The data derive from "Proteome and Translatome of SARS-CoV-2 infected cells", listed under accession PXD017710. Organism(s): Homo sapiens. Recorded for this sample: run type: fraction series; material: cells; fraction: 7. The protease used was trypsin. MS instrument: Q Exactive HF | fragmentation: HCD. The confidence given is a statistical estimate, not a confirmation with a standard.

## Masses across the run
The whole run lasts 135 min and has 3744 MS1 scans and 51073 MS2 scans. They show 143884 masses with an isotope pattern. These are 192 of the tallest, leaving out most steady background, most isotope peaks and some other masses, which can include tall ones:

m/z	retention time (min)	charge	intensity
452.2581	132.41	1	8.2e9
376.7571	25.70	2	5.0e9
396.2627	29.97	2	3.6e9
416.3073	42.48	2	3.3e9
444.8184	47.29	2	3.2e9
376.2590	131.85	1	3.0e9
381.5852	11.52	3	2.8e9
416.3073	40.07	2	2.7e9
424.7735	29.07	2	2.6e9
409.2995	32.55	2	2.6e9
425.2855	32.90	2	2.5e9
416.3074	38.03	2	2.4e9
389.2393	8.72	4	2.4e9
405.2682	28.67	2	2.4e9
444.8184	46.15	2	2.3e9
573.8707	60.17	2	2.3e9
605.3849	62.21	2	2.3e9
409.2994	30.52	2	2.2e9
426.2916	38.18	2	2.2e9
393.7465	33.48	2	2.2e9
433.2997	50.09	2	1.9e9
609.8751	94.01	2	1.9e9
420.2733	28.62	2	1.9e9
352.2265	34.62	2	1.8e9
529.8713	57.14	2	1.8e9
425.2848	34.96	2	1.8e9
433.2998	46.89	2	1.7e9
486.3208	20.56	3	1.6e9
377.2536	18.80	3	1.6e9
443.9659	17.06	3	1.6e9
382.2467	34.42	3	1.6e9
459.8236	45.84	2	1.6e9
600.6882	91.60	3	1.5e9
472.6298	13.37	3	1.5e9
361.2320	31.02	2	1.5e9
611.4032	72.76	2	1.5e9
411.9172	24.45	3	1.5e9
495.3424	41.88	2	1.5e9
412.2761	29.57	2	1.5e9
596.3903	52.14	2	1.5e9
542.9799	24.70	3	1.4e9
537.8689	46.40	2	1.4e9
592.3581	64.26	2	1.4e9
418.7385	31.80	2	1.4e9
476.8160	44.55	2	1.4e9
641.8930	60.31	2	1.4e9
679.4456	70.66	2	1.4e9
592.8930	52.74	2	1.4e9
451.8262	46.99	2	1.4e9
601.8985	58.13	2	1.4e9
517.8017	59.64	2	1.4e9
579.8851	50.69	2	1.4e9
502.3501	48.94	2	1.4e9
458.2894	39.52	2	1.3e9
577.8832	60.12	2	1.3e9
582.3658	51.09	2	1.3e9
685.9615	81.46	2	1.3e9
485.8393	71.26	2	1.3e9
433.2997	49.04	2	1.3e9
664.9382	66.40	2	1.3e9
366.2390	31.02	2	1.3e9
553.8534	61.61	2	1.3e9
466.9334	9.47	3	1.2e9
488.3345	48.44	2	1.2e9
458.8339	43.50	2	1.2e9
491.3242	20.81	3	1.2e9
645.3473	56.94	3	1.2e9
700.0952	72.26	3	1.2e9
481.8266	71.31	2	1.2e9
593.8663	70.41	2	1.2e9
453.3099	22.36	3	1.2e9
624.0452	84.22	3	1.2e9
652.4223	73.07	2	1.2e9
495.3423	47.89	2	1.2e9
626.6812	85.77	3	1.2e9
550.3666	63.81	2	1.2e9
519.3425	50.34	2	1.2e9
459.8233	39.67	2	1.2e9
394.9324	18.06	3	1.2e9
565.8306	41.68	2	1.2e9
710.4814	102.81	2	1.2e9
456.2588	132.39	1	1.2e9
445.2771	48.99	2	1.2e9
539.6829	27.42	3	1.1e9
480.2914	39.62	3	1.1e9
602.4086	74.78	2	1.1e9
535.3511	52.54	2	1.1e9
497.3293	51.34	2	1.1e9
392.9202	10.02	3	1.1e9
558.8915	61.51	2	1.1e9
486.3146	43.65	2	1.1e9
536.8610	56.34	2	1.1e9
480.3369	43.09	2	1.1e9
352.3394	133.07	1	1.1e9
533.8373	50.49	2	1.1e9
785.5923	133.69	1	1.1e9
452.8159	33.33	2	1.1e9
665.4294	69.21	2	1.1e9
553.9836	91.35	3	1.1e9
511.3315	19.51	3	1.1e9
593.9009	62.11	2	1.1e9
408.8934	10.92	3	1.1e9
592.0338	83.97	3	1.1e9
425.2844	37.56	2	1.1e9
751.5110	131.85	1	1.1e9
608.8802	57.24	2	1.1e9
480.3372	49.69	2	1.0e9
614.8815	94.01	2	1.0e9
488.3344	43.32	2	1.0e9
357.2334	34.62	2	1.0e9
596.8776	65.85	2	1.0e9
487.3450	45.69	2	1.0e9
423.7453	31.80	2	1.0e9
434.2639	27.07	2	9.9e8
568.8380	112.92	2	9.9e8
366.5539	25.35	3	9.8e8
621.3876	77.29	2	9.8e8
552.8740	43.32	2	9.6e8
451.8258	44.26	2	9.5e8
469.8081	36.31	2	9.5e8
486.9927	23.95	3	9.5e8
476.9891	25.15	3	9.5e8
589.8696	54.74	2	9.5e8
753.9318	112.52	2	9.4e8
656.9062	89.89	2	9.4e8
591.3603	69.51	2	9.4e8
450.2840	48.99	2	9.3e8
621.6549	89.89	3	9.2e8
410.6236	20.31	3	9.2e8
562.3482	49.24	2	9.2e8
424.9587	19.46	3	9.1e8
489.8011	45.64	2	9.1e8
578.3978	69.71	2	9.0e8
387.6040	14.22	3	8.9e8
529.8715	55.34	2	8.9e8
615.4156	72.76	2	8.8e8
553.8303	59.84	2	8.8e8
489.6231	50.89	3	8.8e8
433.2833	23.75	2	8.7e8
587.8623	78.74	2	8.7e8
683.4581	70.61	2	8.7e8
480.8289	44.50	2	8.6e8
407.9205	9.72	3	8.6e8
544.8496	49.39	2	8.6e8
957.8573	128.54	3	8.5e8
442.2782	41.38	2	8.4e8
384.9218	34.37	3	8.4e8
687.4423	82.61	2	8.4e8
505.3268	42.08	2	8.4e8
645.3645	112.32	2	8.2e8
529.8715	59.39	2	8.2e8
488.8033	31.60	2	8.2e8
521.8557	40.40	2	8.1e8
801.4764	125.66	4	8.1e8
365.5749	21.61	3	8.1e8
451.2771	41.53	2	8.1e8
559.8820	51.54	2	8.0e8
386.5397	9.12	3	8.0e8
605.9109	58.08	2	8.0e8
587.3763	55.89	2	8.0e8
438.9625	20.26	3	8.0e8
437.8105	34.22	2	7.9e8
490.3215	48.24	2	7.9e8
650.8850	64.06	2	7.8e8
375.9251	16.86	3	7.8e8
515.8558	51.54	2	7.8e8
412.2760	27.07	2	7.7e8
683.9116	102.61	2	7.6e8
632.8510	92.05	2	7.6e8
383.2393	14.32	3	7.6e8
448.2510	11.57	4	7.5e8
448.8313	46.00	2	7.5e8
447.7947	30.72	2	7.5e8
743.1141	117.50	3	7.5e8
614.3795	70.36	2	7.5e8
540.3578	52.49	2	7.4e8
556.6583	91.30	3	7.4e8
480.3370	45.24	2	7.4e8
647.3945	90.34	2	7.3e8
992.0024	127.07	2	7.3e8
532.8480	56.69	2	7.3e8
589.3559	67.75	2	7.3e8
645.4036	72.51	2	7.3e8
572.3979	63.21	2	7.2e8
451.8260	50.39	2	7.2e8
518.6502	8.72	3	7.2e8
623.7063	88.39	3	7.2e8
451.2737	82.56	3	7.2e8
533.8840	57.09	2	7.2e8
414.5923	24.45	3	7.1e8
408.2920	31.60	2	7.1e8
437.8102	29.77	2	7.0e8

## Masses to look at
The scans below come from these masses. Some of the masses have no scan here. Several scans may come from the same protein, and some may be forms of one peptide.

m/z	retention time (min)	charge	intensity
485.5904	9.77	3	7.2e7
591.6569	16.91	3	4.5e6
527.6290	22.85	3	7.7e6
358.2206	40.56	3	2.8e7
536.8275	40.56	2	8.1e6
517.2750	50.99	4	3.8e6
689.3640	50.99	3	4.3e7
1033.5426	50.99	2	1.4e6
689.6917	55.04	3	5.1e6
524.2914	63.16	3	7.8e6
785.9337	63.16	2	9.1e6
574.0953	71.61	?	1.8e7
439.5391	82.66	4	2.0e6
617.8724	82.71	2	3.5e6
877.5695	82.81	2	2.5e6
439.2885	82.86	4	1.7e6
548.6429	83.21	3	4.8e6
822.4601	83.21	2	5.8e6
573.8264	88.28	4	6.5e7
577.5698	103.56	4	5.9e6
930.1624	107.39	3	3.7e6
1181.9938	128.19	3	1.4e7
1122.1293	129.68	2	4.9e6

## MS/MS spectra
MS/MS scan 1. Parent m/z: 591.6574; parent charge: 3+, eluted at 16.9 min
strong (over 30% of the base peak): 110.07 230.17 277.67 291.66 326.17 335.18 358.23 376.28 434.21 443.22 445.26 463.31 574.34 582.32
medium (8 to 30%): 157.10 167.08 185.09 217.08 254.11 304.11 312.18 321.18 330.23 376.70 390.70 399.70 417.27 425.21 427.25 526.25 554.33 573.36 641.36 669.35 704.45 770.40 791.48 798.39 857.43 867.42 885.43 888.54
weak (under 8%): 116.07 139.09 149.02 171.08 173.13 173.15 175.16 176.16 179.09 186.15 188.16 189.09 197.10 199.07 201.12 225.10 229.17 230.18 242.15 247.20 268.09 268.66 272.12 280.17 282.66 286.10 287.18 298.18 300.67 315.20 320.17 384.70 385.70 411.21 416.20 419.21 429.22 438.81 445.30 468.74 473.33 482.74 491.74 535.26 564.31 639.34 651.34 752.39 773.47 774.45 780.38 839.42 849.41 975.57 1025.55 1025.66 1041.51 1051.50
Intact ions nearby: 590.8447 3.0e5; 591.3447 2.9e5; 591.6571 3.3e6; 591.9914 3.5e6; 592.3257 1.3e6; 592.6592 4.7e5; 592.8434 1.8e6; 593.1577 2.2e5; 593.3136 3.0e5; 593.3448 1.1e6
Assignments: 463.31 y2, 230.17 whole tag, 335.18 b4 2+, 445.26 b2, 434.21 b6-H2O 2+, 376.28 y1, 291.66 b3 2+, 582.32 b3, 326.17 b4-H2O 2+, 110.07 imm H, 443.22 b6 2+, 358.23 b1, 574.34 y3-NH3, 798.39 b5, 791.48 y5, 185.09 int(SP), 704.45 y4, 167.08 int(SP-H2O), 157.10 int(SP-CO), 390.70 b5-H2O 2+, 554.33 a3, 399.70 b5 2+, 669.35 b4, 888.54 y6, 526.25 b8-H2O 2+, 885.43 b6, 867.42 b6-H2O, 857.43 a6, 770.40 a5, 254.11 int(SPS-H2O), 573.36 y3-H2O, 417.27 a2, 330.23 a1, 304.11 int(SES), 427.25 b2-H2O, 217.08 int(SE), 641.36 a4, 780.38 b5-H2O, 287.18 y3-H2O 2+, 173.13 int(SL-CO), 282.66 b3-H2O 2+, 286.10 int(SES-H2O), 199.07 int(SE-H2O), 225.10 int(SH), 564.31 b3-H2O, 280.17 int(PSL-H2O), 272.12 int(SPS), 651.34 b4-H2O, 774.45 y5-NH3, 491.74 b7 2+, 445.30 y2-H2O, 535.26 b8 2+, 201.12 int(SL), 975.57 y7, 773.47 y5-H2O, 482.74 b7-H2O 2+, 298.18 int(PSL), 189.09 int(SE-CO), 1051.50 b8-H2O, 197.10 int(SH-CO), 242.15 int(LQ)
Best hit: (tmt)-QSHSESPSLQSK(tmt)
Estimated probability: 99%

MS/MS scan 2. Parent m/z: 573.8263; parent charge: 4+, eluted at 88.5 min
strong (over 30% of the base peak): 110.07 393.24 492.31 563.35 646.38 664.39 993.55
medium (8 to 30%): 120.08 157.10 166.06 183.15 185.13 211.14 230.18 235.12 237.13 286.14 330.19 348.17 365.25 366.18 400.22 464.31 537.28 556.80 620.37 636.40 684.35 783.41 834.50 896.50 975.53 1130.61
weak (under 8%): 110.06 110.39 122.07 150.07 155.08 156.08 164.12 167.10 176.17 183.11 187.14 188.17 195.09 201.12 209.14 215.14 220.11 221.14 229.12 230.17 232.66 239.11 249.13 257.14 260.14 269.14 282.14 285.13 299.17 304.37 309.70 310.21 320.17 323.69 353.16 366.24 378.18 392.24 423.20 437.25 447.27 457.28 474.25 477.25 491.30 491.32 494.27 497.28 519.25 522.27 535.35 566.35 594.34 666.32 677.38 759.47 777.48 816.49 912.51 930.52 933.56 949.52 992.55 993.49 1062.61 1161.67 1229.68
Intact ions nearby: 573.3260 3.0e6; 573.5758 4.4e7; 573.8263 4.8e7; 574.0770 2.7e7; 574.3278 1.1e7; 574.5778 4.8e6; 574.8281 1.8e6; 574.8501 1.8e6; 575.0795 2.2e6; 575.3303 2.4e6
Assignments: -
Best hit: unassigned

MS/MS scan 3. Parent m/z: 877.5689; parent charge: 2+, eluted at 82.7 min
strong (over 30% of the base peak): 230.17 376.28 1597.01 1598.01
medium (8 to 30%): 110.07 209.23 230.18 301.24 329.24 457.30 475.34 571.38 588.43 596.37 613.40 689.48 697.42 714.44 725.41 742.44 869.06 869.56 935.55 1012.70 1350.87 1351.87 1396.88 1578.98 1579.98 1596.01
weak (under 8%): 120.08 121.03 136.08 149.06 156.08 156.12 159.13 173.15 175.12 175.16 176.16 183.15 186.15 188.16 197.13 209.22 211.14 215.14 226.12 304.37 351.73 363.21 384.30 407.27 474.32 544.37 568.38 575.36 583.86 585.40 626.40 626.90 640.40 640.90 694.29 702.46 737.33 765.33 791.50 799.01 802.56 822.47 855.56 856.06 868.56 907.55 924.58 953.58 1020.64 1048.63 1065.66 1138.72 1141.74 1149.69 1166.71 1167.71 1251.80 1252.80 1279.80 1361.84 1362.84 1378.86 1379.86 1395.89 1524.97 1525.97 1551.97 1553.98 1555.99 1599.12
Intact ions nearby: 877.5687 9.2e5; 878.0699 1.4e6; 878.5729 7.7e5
Assignments: 230.17 whole tag, 376.28 y1, 869.56 prec-NH3 2+ isotope, 725.41 b4-NH3, 475.34 y2, 571.38 y8 2+, 869.06 prec-NH3 2+, 714.44 a4, 329.24 b1, 1012.70 y7, 613.40 b3, 1351.87 a10 isotope, 301.24 a1, 588.43 y3, 742.44 b4, 1350.87 a10, 457.30 b2, 935.55 b6-NH3, 596.37 b3-NH3, 689.48 y4, 1252.80 a9 isotope, 1279.80 b9, 583.86 b8 2+, 1048.63 b7-NH3, 1251.80 a9, 1379.86 b10 isotope, 802.56 y5, 1149.69 b8-NH3, 640.90 b9 2+ isotope, 1378.86 b10, 822.47 b5-NH3, 868.56 prec-H2O 2+, 1167.71 b8 isotope, 1065.66 b7, 640.40 b9 2+, 1166.71 b8, 1362.84 b10-NH3 isotope, 585.40 a3, 1361.84 b10-NH3, 1138.72 a8, 1141.74 y8
Best hit: (tmt)-VQREPLLTLVK(tmt)
Estimated probability: 99%

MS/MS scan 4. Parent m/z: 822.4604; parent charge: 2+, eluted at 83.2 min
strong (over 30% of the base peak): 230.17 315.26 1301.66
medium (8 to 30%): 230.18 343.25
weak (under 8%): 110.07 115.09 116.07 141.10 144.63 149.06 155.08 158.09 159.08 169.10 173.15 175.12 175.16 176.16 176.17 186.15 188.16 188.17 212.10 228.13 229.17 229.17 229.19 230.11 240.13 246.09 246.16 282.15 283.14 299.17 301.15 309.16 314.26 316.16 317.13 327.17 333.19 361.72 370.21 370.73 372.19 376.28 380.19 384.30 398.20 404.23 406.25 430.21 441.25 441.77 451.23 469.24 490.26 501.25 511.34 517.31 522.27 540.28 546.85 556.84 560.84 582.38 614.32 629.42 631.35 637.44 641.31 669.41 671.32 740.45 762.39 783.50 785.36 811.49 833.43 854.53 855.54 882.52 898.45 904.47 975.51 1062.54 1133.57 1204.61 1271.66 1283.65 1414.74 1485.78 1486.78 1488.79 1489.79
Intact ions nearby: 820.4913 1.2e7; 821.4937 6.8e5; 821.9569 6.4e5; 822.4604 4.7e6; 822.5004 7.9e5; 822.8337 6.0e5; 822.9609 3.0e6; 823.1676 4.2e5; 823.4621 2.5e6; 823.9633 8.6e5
Assignments: 230.17 whole tag, 1301.66 y14, 315.26 a1, 343.25 b1, 175.12 y1, 1062.54 y11, 240.13 int(PAA), 1133.57 y12, 882.52 b8, 833.43 y8, 1283.65 y14-H2O, 1204.61 y13, 904.47 y9, 975.51 y10, 469.24 int(PAASAA), 327.17 int(PAAS), 398.20 int(PAASA), 811.49 b7, 762.39 y7, 158.09 y1-NH3, 631.35 y6, 669.41 b5, 301.15 int(AASA), 212.10 int(AAS-H2O), 246.16 y2, 517.31 y5, 740.45 b6, 614.32 y6-NH3, 582.38 b4, 317.13 int(AMN), 299.17 int(NLA), 511.34 b3, 404.23 y4, 333.19 y3, 783.50 a7, 430.21 int(AMNL), 316.16 y3-NH3, 855.54 a8 isotope, 854.53 a8, 230.11 int(AAS)
Best hit: (tmt)-IPAASAAAMNLASAR
Estimated probability: 99%

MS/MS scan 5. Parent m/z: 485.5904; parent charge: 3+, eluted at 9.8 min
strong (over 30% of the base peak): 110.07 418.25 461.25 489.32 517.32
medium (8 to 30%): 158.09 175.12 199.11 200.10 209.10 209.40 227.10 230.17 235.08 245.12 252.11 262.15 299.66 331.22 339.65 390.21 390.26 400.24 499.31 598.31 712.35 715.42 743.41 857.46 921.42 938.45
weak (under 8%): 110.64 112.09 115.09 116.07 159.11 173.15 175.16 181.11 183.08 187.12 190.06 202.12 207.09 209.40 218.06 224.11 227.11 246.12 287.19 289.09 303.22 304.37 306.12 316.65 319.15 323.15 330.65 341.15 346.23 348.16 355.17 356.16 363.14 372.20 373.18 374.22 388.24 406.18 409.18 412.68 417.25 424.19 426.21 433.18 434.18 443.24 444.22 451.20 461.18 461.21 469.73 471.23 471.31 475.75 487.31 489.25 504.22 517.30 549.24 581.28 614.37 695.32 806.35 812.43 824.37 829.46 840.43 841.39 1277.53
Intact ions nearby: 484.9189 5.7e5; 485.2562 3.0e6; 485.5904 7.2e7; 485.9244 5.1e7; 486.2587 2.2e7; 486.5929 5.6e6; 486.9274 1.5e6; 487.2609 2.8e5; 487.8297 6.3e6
Assignments: 110.07 imm H, 418.25 b2, 517.32 b3, 461.25 y4, 489.32 a3, 390.21 y3, 175.12 y1, 331.22 b1, 743.41 b5, 598.31 y5, 712.35 y6, 400.24 b2-H2O, 390.26 a2, 262.15 y2, 499.31 b3-H2O, 245.12 y2-NH3, 199.11 int(PE-CO), 230.17 whole tag, 299.66 y5 2+, 938.45 y8, 158.09 y1-NH3, 252.11 int(NH), 857.46 b6, 227.10 int(PE), 200.10 int(AQ), 209.10 int(HA), 921.42 y8-NH3, 715.42 a5, 841.39 y7, 824.37 y7-NH3, 341.15 int(PEN), 372.20 y3-H2O, 695.32 y6-NH3, 112.09 imm R-NH3, 303.22 a1, 323.15 int(NHA), 489.25 b7-NH3 2+, 181.11 int(HA-CO), 614.37 b4, 444.22 y4-NH3, 373.18 y3-NH3, 224.11 int(NH-CO), 461.21 y8-NH3 2+, 829.46 a6, 469.73 y8 2+, 549.24 int(PENHA), 840.43 b6-NH3, 443.24 y4-H2O, 348.16 y6-NH3 2+, 424.19 int(HAQS), 581.28 y5-NH3, 412.68 y7-NH3 2+, 451.20 int(NHAQ)
Best hit: (tmt)-TSVPENHAQSR
Estimated probability: 99%

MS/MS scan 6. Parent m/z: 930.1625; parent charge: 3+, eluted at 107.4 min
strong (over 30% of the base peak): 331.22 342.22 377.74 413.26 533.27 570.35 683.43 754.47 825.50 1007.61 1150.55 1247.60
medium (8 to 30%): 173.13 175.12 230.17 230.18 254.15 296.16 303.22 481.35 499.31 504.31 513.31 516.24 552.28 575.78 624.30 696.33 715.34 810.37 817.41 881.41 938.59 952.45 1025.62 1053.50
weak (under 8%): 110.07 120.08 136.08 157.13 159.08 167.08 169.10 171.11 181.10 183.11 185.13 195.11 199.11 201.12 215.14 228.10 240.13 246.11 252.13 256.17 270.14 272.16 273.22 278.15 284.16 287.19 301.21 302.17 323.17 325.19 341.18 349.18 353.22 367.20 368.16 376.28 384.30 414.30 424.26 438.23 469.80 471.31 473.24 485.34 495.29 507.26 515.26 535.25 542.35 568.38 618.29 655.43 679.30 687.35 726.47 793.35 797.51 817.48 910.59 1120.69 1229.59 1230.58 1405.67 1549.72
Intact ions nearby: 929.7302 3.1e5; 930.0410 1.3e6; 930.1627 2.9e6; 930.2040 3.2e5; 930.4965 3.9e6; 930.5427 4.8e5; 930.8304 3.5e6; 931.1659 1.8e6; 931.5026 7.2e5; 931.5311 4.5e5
Assignments: 825.50 b7, 570.35 b4, 683.43 b5, 754.47 b6, 1247.60 y12, 533.27 y5, 1150.55 y11, 331.22 b1, 1007.61 b9-H2O, 624.30 y12 2+, 230.17 whole tag, 938.59 b8, 952.45 y9, 881.41 y8, 1053.50 y10, 499.31 b3, 1025.62 b9, 254.15 int(ALS-H2O), 810.37 y7, 696.33 y6, 175.12 y1, 516.24 y5-NH3, 296.16 int(TPP), 552.28 int(PPTAAN), 303.22 a1, 575.78 y11 2+, 173.13 int(LS-CO), 1230.58 y12-NH3, 201.12 int(LS), 655.43 a5, 252.13 int(PTA-H2O), 438.23 int(PPTAA), 181.10 int(TP-H2O), 367.20 int(PPTA), 171.11 int(TP-CO), 159.08 int(TG), 542.35 a4, 1120.69 b10-H2O, 341.18 int(PTAA), 495.29 int(PAALAA), 1229.59 y12-H2O, 183.11 int(LS-H2O), 1549.72 y16, 240.13 int(PAA), 215.14 int(LT), 1405.67 y14, 278.15 int(TPP-H2O), 302.17 int(SLT), 726.47 a6, 195.11 int(PP), 793.35 y7-NH3, 284.16 int(SLT-H2O), 797.51 a7, 270.14 int(PTA), 349.18 y3, 515.26 y5-H2O, 169.10 int(PA), 157.13 int(AL-CO), 246.11 int(TGS), 199.11 int(TP), 353.22 int(PAAL), 136.08 imm Y, 185.13 int(AL), 910.59 a8, 256.17 int(AAL), 272.16 int(ALS), 618.29 int(PTAANY), 424.26 int(PAALA), 679.30 y6-NH3, 228.10 int(TGS-H2O), 471.31 a3
Best hit: (tmt)-TPAALAALSLTGSGTPPTAANYPSSSR
Estimated probability: 99%

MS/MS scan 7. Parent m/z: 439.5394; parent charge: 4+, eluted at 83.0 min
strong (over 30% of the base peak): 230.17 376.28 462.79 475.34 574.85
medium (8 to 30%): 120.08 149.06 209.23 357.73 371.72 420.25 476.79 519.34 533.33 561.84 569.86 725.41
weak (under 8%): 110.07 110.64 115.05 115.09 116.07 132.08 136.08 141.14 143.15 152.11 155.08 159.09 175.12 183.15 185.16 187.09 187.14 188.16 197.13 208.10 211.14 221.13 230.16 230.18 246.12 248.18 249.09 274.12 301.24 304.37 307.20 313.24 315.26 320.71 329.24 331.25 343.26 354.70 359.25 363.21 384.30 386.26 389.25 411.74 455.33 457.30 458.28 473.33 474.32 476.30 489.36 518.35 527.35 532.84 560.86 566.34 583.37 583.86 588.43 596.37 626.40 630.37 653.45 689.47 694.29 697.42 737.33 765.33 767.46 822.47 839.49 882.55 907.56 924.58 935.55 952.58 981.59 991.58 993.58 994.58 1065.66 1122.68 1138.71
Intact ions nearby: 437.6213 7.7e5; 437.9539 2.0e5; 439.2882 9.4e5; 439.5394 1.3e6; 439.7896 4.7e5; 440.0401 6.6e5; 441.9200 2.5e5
Assignments: 376.28 y1, 475.34 y2, 574.85 b8-H2O 2+, 230.17 whole tag, 476.79 b6 2+, 533.33 b7 2+, 420.25 b5 2+, 725.41 b4-NH3, 371.72 b4 2+, 588.43 y3, 457.30 b2, 935.55 b6-NH3, 583.86 b8 2+, 952.58 b6, 307.20 b3 2+, 183.15 int(PL-CO), 329.24 b1, 359.25 y1-NH3, 363.21 b4-NH3 2+, 596.37 b3-NH3, 411.74 b5-NH3 2+, 924.58 a6, 301.24 a1, 822.47 b5-NH3, 1065.66 b7, 689.47 y4, 839.49 b5, 211.14 int(PL)
Best hit: (tmt)-VQREPLLTLVK(tmt) isolated at M+1
Estimated probability: 99%

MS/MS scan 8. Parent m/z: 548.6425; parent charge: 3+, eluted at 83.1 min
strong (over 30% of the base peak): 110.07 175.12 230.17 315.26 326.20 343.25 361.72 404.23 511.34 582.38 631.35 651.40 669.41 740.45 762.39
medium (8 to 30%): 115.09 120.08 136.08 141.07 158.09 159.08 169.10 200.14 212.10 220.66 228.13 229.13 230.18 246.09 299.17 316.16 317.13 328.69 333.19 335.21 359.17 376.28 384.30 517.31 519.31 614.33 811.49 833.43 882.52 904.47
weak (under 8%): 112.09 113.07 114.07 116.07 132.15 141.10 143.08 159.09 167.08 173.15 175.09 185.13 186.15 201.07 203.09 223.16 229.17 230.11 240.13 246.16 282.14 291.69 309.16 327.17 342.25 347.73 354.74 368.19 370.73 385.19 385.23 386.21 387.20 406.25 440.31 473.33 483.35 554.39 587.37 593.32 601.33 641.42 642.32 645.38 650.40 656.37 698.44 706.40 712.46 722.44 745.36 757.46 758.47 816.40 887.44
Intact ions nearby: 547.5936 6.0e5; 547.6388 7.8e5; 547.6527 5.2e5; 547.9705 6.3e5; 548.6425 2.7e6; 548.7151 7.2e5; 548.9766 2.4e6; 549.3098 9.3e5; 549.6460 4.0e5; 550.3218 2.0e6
The same neutral mass as scan 4, at another charge and at about the same time. The peaks in common include scan 4's y2, y3, y4, y5, y6, y7, y8 and y9.
Assignments: 651.40 b5-H2O, 343.25 b1, 230.17 whole tag, 511.34 b3, 669.41 b5, 631.35 y6, 582.38 b4, 175.12 y1, 404.23 y4, 762.39 y7, 315.26 a1, 740.45 b6, 833.43 y8, 517.31 y5, 246.09 int(MN), 333.19 y3, 904.47 y9, 158.09 y1-NH3, 811.49 b7, 159.08 int(AS), 614.33 y6-NH3, 141.07 int(AS-H2O), 229.13 y2-NH3, 228.13 int(NL), 115.09 int(AA-CO), 316.16 y3-NH3, 317.13 int(AMN), 169.10 int(PA), 359.17 int(MNL), 299.17 int(NLA), 200.14 int(NL-CO), 212.10 int(AAS-H2O), 882.52 b8, 246.16 y2, 483.35 a3, 141.10 int(PA-CO), 722.44 b6-H2O, 440.31 b2, 554.39 a4, 175.09 int(AM-CO), 143.08 int(AA), 712.46 a6, 387.20 y4-NH3, 230.11 int(AAS), 240.13 int(PAA), 203.09 int(AM), 185.13 int(LA), 816.40 y8-NH3, 745.36 y7-NH3, 641.42 a5, 112.09 imm R-NH3, 327.17 int(PAAS), 887.44 y9-NH3, 386.21 y4-H2O
Best hit: (tmt)-IPAASAAAMNLASAR
Estimated probability: 99%

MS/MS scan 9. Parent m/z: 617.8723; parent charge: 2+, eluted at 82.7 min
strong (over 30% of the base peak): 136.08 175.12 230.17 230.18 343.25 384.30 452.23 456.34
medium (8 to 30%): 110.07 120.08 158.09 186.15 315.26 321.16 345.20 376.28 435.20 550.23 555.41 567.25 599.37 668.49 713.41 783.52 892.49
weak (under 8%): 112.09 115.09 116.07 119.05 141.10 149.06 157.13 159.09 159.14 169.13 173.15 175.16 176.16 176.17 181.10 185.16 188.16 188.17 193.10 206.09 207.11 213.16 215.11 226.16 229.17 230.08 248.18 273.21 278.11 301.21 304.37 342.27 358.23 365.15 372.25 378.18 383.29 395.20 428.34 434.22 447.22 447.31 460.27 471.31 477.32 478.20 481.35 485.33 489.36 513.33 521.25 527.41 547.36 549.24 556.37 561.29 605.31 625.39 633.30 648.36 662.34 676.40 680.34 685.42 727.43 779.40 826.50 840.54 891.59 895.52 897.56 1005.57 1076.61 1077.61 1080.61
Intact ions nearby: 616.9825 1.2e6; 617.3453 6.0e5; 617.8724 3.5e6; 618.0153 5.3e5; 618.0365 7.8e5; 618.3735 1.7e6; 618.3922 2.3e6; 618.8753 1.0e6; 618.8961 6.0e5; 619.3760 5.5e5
Assignments: 230.17 whole tag, 452.23 y4, 136.08 imm Y, 456.34 b2, 343.25 b1, 175.12 y1, 555.41 b3, 567.25 y5, 315.26 a1, 158.09 y1-NH3, 435.20 y4-NH3, 321.16 y2-NH3, 783.52 b5, 668.49 b4, 892.49 y8, 550.23 y5-NH3, 112.09 imm R-NH3, 897.56 b7, 680.34 y6, 378.18 y3-NH3, 840.54 b6, 185.16 int(LV-CO), 230.08 int(N(deam)GG), 428.34 a2, 527.41 a3, 779.40 y7, 213.16 int(LV), 278.11 int(GGY), 434.22 y4-H2O, 395.20 y3
Best hit: (tmt)-ILVLN(deam)GGYR
Estimated probability: 99%

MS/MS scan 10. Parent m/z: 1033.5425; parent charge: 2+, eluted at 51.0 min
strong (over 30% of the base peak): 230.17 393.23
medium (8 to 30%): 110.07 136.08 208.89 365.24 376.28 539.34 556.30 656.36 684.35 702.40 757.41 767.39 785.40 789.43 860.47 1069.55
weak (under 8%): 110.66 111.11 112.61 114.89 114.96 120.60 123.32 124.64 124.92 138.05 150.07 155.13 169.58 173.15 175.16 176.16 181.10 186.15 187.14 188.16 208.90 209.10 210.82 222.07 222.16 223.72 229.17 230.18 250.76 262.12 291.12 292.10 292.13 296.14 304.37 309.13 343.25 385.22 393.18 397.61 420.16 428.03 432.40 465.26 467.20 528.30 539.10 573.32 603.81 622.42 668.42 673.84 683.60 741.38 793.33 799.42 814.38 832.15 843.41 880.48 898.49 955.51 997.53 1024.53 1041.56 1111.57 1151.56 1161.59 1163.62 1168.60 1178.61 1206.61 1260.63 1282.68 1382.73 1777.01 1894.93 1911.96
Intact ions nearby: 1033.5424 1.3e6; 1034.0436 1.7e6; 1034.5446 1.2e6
Assignments: 230.17 whole tag, 393.23 b1, 684.35 b3, 556.30 b2, 785.40 b4, 376.28 y1, 365.24 a1, 789.43 y4, 539.34 y2, 110.07 imm H, 1069.55 b7, 860.47 y5, 702.40 y3, 656.36 a3, 757.41 a4, 767.39 b4-H2O, 136.08 imm Y, 528.30 a2, 955.51 b6, 997.53 y6, 1168.60 y8, 209.10 int(HA), 1178.61 a8, 1206.61 b8, 898.49 b5, 1041.56 a7, 309.13 int(GNH), 292.13 int(YQ), 603.81 b8 2+, 1111.57 y7, 1024.53 prec-H2O 2+, 880.48 b5-H2O, 1151.56 y8-NH3, 1382.73 y10, 393.18 int(YQT), 673.84 b10-H2O 2+, 296.14 int(HAS), 1260.63 b9-NH3
Best hit: (tmt)-YYQTIGNHASYYK(tmt)
Estimated probability: 99%

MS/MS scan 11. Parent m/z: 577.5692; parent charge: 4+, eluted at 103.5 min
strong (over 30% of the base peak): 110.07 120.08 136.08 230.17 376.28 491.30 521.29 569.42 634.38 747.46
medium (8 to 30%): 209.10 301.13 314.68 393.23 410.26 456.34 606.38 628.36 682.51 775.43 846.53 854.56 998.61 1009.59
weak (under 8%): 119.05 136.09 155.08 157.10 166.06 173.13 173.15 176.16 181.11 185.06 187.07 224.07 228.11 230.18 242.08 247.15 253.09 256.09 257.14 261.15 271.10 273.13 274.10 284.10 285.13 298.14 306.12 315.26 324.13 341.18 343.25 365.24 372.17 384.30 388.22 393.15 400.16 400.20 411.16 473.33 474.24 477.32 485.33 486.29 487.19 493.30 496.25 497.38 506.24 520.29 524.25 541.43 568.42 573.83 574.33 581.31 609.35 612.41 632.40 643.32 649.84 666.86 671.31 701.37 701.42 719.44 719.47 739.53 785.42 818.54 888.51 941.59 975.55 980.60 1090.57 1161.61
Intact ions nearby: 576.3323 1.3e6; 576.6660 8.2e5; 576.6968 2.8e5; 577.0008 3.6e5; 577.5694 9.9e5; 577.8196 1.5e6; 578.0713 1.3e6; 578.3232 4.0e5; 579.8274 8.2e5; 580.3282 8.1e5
Assignments: 110.07 imm H, 521.29 b2, 634.38 b3, 376.28 y1, 491.30 y2, 747.46 b4, 230.17 whole tag, 136.08 imm Y, 120.08 imm F, 846.53 b5, 628.36 y3, 301.13 int(YH), 393.23 b1, 314.68 y3 2+, 1009.59 b6, 606.38 a3, 775.43 y4, 209.10 int(HA), 666.86 b9 2+, 181.11 int(HA-CO), 253.09 int(HD), 274.10 int(ADS), 324.13 int(HAD), 493.30 a2, 273.13 int(YH-CO), 701.37 b10-H2O 2+, 365.24 a1, 285.13 int(FH), 649.84 y9 2+, 719.47 a4, 372.17 int(YHA), 975.55 y6, 1161.61 y8, 1090.57 y7, 400.20 int(VYH), 411.16 int(HADS), 256.09 int(ADS-H2O), 487.19 int(YHAD), 818.54 a5, 257.14 int(FH-CO), 574.33 b7 2+ isotope, 888.51 y5, 388.22 y4 2+, 187.07 int(AD), 581.31 y8 2+, 609.35 b8 2+, 573.83 b7 2+, 400.16 int(FHD)
Best hit: (tmt)-YQLLVYHADSLFHDK(tmt)
Estimated probability: 99%

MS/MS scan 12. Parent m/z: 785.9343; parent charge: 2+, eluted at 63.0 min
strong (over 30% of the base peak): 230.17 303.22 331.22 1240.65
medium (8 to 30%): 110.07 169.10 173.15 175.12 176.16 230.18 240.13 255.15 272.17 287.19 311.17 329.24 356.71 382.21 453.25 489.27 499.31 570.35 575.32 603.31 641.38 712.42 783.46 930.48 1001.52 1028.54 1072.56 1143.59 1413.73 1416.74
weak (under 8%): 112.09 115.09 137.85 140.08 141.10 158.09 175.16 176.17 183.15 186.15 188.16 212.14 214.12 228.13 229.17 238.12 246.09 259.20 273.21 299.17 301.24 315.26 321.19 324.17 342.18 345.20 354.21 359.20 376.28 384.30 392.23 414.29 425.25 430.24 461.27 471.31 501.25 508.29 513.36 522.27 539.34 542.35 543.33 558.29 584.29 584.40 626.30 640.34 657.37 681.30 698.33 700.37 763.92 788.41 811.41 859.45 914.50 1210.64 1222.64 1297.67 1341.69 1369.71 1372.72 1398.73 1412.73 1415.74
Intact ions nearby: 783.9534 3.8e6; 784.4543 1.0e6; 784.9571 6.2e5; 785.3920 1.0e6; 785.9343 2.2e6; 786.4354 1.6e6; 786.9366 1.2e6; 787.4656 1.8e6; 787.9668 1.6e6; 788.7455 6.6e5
Assignments: 230.17 whole tag, 1240.65 y13, 303.22 a1, 331.22 b1, 255.15 y2-NH3, 783.46 b7, 1001.52 y10, 453.25 int(PAAAAA), 1072.56 y11, 240.13 int(PAA), 712.42 b6, 311.17 int(PAAA), 930.48 y9, 272.17 y2, 570.35 b4, 175.12 y1, 641.38 b5, 1028.54 b9, 382.21 int(PAAAA), 499.31 b3, 1143.59 y12, 859.45 y8, 788.41 y7, 359.20 y3, 430.24 y4, 342.18 y3-NH3, 914.50 b8, 657.37 y6, 543.33 y5, 471.31 a3, 158.09 y1-NH3, 214.12 int(AAA), 542.35 a4, 640.34 y6-NH3, 1222.64 y13-H2O, 112.09 imm R-NH3, 299.17 int(NLA)
Best hit: (tmt)-TPAAAAAMNLASPR
Estimated probability: 99%

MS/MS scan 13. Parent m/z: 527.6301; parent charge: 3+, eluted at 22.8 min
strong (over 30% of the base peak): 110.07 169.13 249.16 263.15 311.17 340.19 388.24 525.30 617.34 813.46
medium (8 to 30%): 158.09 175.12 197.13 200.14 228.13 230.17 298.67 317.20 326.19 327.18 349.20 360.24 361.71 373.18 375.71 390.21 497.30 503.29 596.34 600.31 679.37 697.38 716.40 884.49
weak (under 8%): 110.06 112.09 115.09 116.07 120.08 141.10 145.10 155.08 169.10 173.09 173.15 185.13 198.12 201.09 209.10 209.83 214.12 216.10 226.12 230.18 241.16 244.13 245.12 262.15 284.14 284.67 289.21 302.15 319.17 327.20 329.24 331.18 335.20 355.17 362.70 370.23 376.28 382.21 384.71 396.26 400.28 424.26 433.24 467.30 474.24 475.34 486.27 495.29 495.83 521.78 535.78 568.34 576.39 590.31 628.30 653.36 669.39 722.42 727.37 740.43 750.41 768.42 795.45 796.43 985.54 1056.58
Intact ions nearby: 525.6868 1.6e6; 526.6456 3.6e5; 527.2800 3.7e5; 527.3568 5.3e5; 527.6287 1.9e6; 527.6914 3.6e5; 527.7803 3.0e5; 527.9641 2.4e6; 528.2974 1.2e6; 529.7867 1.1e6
Assignments: 110.07 imm H, 263.15 b3 2+, 388.24 b2, 340.19 b5-H2O 2+, 813.46 y8, 525.30 b3, 617.34 y6, 169.13 int(PV-CO), 311.17 int(PVN), 390.21 y4, 230.17 whole tag, 298.67 b4 2+, 716.40 y7, 360.24 a2, 317.20 b1, 497.30 a3, 596.34 b4, 175.12 y1, 349.20 b5 2+, 197.13 int(PV), 503.29 y5, 200.14 int(NI-CO), 697.38 b5, 884.49 y9, 375.71 b6-H2O 2+, 373.18 y4-NH3, 600.31 y6-NH3, 679.37 b5-H2O, 228.13 int(NI), 158.09 y1-NH3, 319.17 y3, 985.54 y10, 302.15 y3-NH3, 384.71 b6 2+, 155.08 int(AT-H2O), 214.12 int(VN), 424.26 int(PVNI), 768.42 b6, 245.12 y2-NH3, 173.09 int(AT), 112.09 imm R-NH3, 750.41 b6-H2O, 568.34 a4, 370.23 b2-H2O, 209.10 int(AH), 382.21 int(APVN), 141.10 int(AP-CO), 495.29 int(PVNIA), 169.10 int(AP), 289.21 a1, 795.45 y8-H2O, 796.43 y8-NH3, 145.10 int(AT-CO), 244.13 int(ATA), 327.20 int(VNI), 669.39 a5, 740.43 a6, 486.27 y5-NH3, 1056.58 y11, 226.12 int(ATA-H2O), 433.24 b7 2+, 262.15 y2, 216.10 int(AGS), 185.13 int(IA)
Best hit: (tmt)-SAHATAPVNIAGSR
Estimated probability: 99%

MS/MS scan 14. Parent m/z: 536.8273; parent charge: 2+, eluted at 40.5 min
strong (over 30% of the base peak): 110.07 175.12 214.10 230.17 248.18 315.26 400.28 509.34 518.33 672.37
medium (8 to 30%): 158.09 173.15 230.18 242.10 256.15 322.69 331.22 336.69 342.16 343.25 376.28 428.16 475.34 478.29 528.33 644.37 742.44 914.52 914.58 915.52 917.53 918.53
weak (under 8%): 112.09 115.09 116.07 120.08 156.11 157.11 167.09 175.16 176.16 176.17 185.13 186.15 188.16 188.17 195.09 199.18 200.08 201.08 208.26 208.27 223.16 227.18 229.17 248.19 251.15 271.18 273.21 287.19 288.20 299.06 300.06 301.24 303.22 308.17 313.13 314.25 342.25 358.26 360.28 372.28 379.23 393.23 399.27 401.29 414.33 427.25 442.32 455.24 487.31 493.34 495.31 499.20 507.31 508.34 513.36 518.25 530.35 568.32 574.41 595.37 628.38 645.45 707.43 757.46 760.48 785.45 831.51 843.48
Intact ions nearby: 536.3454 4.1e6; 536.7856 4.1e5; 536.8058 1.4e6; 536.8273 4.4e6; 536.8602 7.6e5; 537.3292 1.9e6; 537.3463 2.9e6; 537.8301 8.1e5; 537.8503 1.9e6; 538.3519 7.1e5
Assignments: 230.17 whole tag, 110.07 imm H, 175.12 y1, 672.37 b4, 644.37 a4, 336.69 b4 2+, 158.09 y1-NH3, 478.29 b2, 742.44 y6, 342.16 int(FGH), 331.22 b1, 303.22 a1, 785.45 b5, 308.17 int(GHL), 288.20 y2, 271.18 y2-NH3, 112.09 imm R-NH3, 757.46 a5, 595.37 y5, 455.24 int(FGHL), 393.23 b5 2+, 120.08 imm F, 157.11 y1-H2O, 507.31 a3, 401.29 y3
Best hit: (tmt)-TFGHLLR
Estimated probability: 85%

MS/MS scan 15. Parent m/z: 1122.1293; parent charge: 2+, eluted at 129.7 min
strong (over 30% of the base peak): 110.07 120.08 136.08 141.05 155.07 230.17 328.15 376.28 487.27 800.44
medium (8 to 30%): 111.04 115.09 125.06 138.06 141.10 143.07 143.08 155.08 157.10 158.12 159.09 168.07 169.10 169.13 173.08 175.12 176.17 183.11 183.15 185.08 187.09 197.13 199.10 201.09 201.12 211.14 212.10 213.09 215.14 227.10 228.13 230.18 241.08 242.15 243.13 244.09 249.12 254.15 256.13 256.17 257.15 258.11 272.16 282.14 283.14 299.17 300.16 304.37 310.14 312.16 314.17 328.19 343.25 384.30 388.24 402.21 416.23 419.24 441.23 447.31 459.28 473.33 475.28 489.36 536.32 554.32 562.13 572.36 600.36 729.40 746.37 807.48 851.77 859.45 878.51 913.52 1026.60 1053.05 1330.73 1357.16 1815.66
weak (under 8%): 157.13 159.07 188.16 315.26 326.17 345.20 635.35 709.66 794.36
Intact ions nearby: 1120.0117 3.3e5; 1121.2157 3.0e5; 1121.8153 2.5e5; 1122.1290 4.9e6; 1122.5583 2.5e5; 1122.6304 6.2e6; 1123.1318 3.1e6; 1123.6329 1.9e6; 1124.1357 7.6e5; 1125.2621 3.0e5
Assignments: 230.17 whole tag, 120.08 imm F, 487.27 b3, 800.44 b6, 175.12 y1, 729.40 b5, 416.23 b2, 388.24 a2, 913.52 b7, 419.24 y3, 459.28 a3, 600.36 b4, 572.36 a4, 1330.73 y12, 1026.60 b8, 402.21 y3-NH3
Best hit: (tmt)-GEAIEAILAALEVVSEPFR
Estimated probability: 99%

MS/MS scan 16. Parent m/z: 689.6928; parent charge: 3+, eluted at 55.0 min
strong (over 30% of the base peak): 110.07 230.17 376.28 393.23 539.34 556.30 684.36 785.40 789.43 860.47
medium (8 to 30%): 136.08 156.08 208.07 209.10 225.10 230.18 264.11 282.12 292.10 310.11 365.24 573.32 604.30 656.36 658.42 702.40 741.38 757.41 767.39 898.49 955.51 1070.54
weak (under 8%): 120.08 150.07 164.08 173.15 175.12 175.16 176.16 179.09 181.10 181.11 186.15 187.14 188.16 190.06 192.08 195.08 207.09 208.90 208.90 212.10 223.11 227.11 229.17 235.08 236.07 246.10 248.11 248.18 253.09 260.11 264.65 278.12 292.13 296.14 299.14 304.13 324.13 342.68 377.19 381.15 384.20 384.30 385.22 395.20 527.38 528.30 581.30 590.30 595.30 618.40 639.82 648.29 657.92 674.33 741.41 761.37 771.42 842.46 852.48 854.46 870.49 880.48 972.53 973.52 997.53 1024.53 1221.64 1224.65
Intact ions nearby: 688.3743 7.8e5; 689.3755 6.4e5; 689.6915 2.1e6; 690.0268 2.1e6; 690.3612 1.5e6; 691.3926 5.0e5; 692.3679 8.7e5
Relative to scan 10, this peptide measures about 0.99 Da heavier. Recurring here: that scan's b5, b6, y1, y2, y3, y4, y5 and y6. Moved by the same mass, divided by the ion's charge: that scan's b7 to 1070.54, b8 2+ to 604.30.
Assignments: 110.07 imm H, 230.17 whole tag, 376.28 y1, 684.36 b3, 785.40 b4, 789.43 y4, 539.34 y2, 860.47 y5, 393.23 b1, 556.30 b2, 702.40 y3, 1070.54 b7, 136.08 imm Y, 225.10 int(N(deam)H-CO), 767.39 b4-H2O, 898.49 b5, 209.10 int(HA), 365.24 a1, 955.51 b6, 757.41 a4, 310.11 int(GN(deam)H), 604.30 b8 2+, 656.36 a3, 181.11 int(HA-CO), 528.30 a2, 870.49 a5, 880.48 b5-H2O, 997.53 y6, 253.09 int(N(deam)H), 842.46 y5-H2O, 292.13 int(YQ), 595.30 b8-H2O 2+, 674.33 b10-H2O 2+, 771.42 y4-H2O, 381.15 int(GN(deam)HA), 639.82 b9 2+, 296.14 int(HAS), 278.12 int(HAS-H2O), 324.13 int(N(deam)HA)
Best hit: (tmt)-YYQTIGN(deam)HASYYK(tmt)
Estimated probability: 99%

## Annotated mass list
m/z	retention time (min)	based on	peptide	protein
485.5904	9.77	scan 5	(tmt)-TSVPENHAQSR	SRRM2
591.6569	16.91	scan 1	(tmt)-QSHSESPSLQSK(tmt)	SRRM2
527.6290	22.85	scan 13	(tmt)-SAHATAPVNIAGSR	SRRM2
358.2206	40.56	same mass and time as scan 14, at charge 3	(tmt)-TFGHLLR	PSMD2
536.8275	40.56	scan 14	(tmt)-TFGHLLR	PSMD2
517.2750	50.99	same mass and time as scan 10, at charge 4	(tmt)-YYQTIGNHASYYK(tmt)	PSMD13
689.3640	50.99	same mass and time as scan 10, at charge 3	(tmt)-YYQTIGNHASYYK(tmt)	PSMD13
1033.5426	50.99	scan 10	(tmt)-YYQTIGNHASYYK(tmt)	PSMD13
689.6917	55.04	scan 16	(tmt)-YYQTIGN(deam)HASYYK(tmt)	PSMD13
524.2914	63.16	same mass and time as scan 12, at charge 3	(tmt)-TPAAAAAMNLASPR	SRRM2
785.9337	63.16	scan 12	(tmt)-TPAAAAAMNLASPR	SRRM2
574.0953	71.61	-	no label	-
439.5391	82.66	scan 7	(tmt)-VQREPLLTLVK(tmt) isolated at M+1	PSMD2
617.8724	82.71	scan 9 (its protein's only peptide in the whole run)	(tmt)-ILVLN(deam)GGYR	KIN (rests on one peptide)
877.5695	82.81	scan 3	(tmt)-VQREPLLTLVK(tmt)	PSMD2
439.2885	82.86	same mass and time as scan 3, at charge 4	(tmt)-VQREPLLTLVK(tmt)	PSMD2
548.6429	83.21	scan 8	(tmt)-IPAASAAAMNLASAR	SRRM2
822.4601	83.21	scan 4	(tmt)-IPAASAAAMNLASAR	SRRM2
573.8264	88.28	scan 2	no label	-
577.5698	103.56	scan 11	(tmt)-YQLLVYHADSLFHDK(tmt)	ANAPC7
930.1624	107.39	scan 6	(tmt)-TPAALAALSLTGSGTPPTAANYPSSSR	SRRM2
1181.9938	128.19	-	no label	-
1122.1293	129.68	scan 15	(tmt)-GEAIEAILAALEVVSEPFR	PSMD2

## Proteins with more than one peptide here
- Scans 1, 4, 5, 6, 8, 12 and 13: 6 peptides of Serine/arginine repetitive matrix protein 2 (SRRM2, Q9UQ35). These scans cover residues 1078-1089, 2170-2180, 2232-2246, 2261-2274, 2302-2328 and 2343-2356 of its 2752 residues.
- Scans 3, 7, 14 and 15: 3 peptides of 26S proteasome non-ATPase regulatory subunit 2 (PSMD2, Q13200). These scans cover residues 179-189, 570-588 and 674-680 of its 908 residues.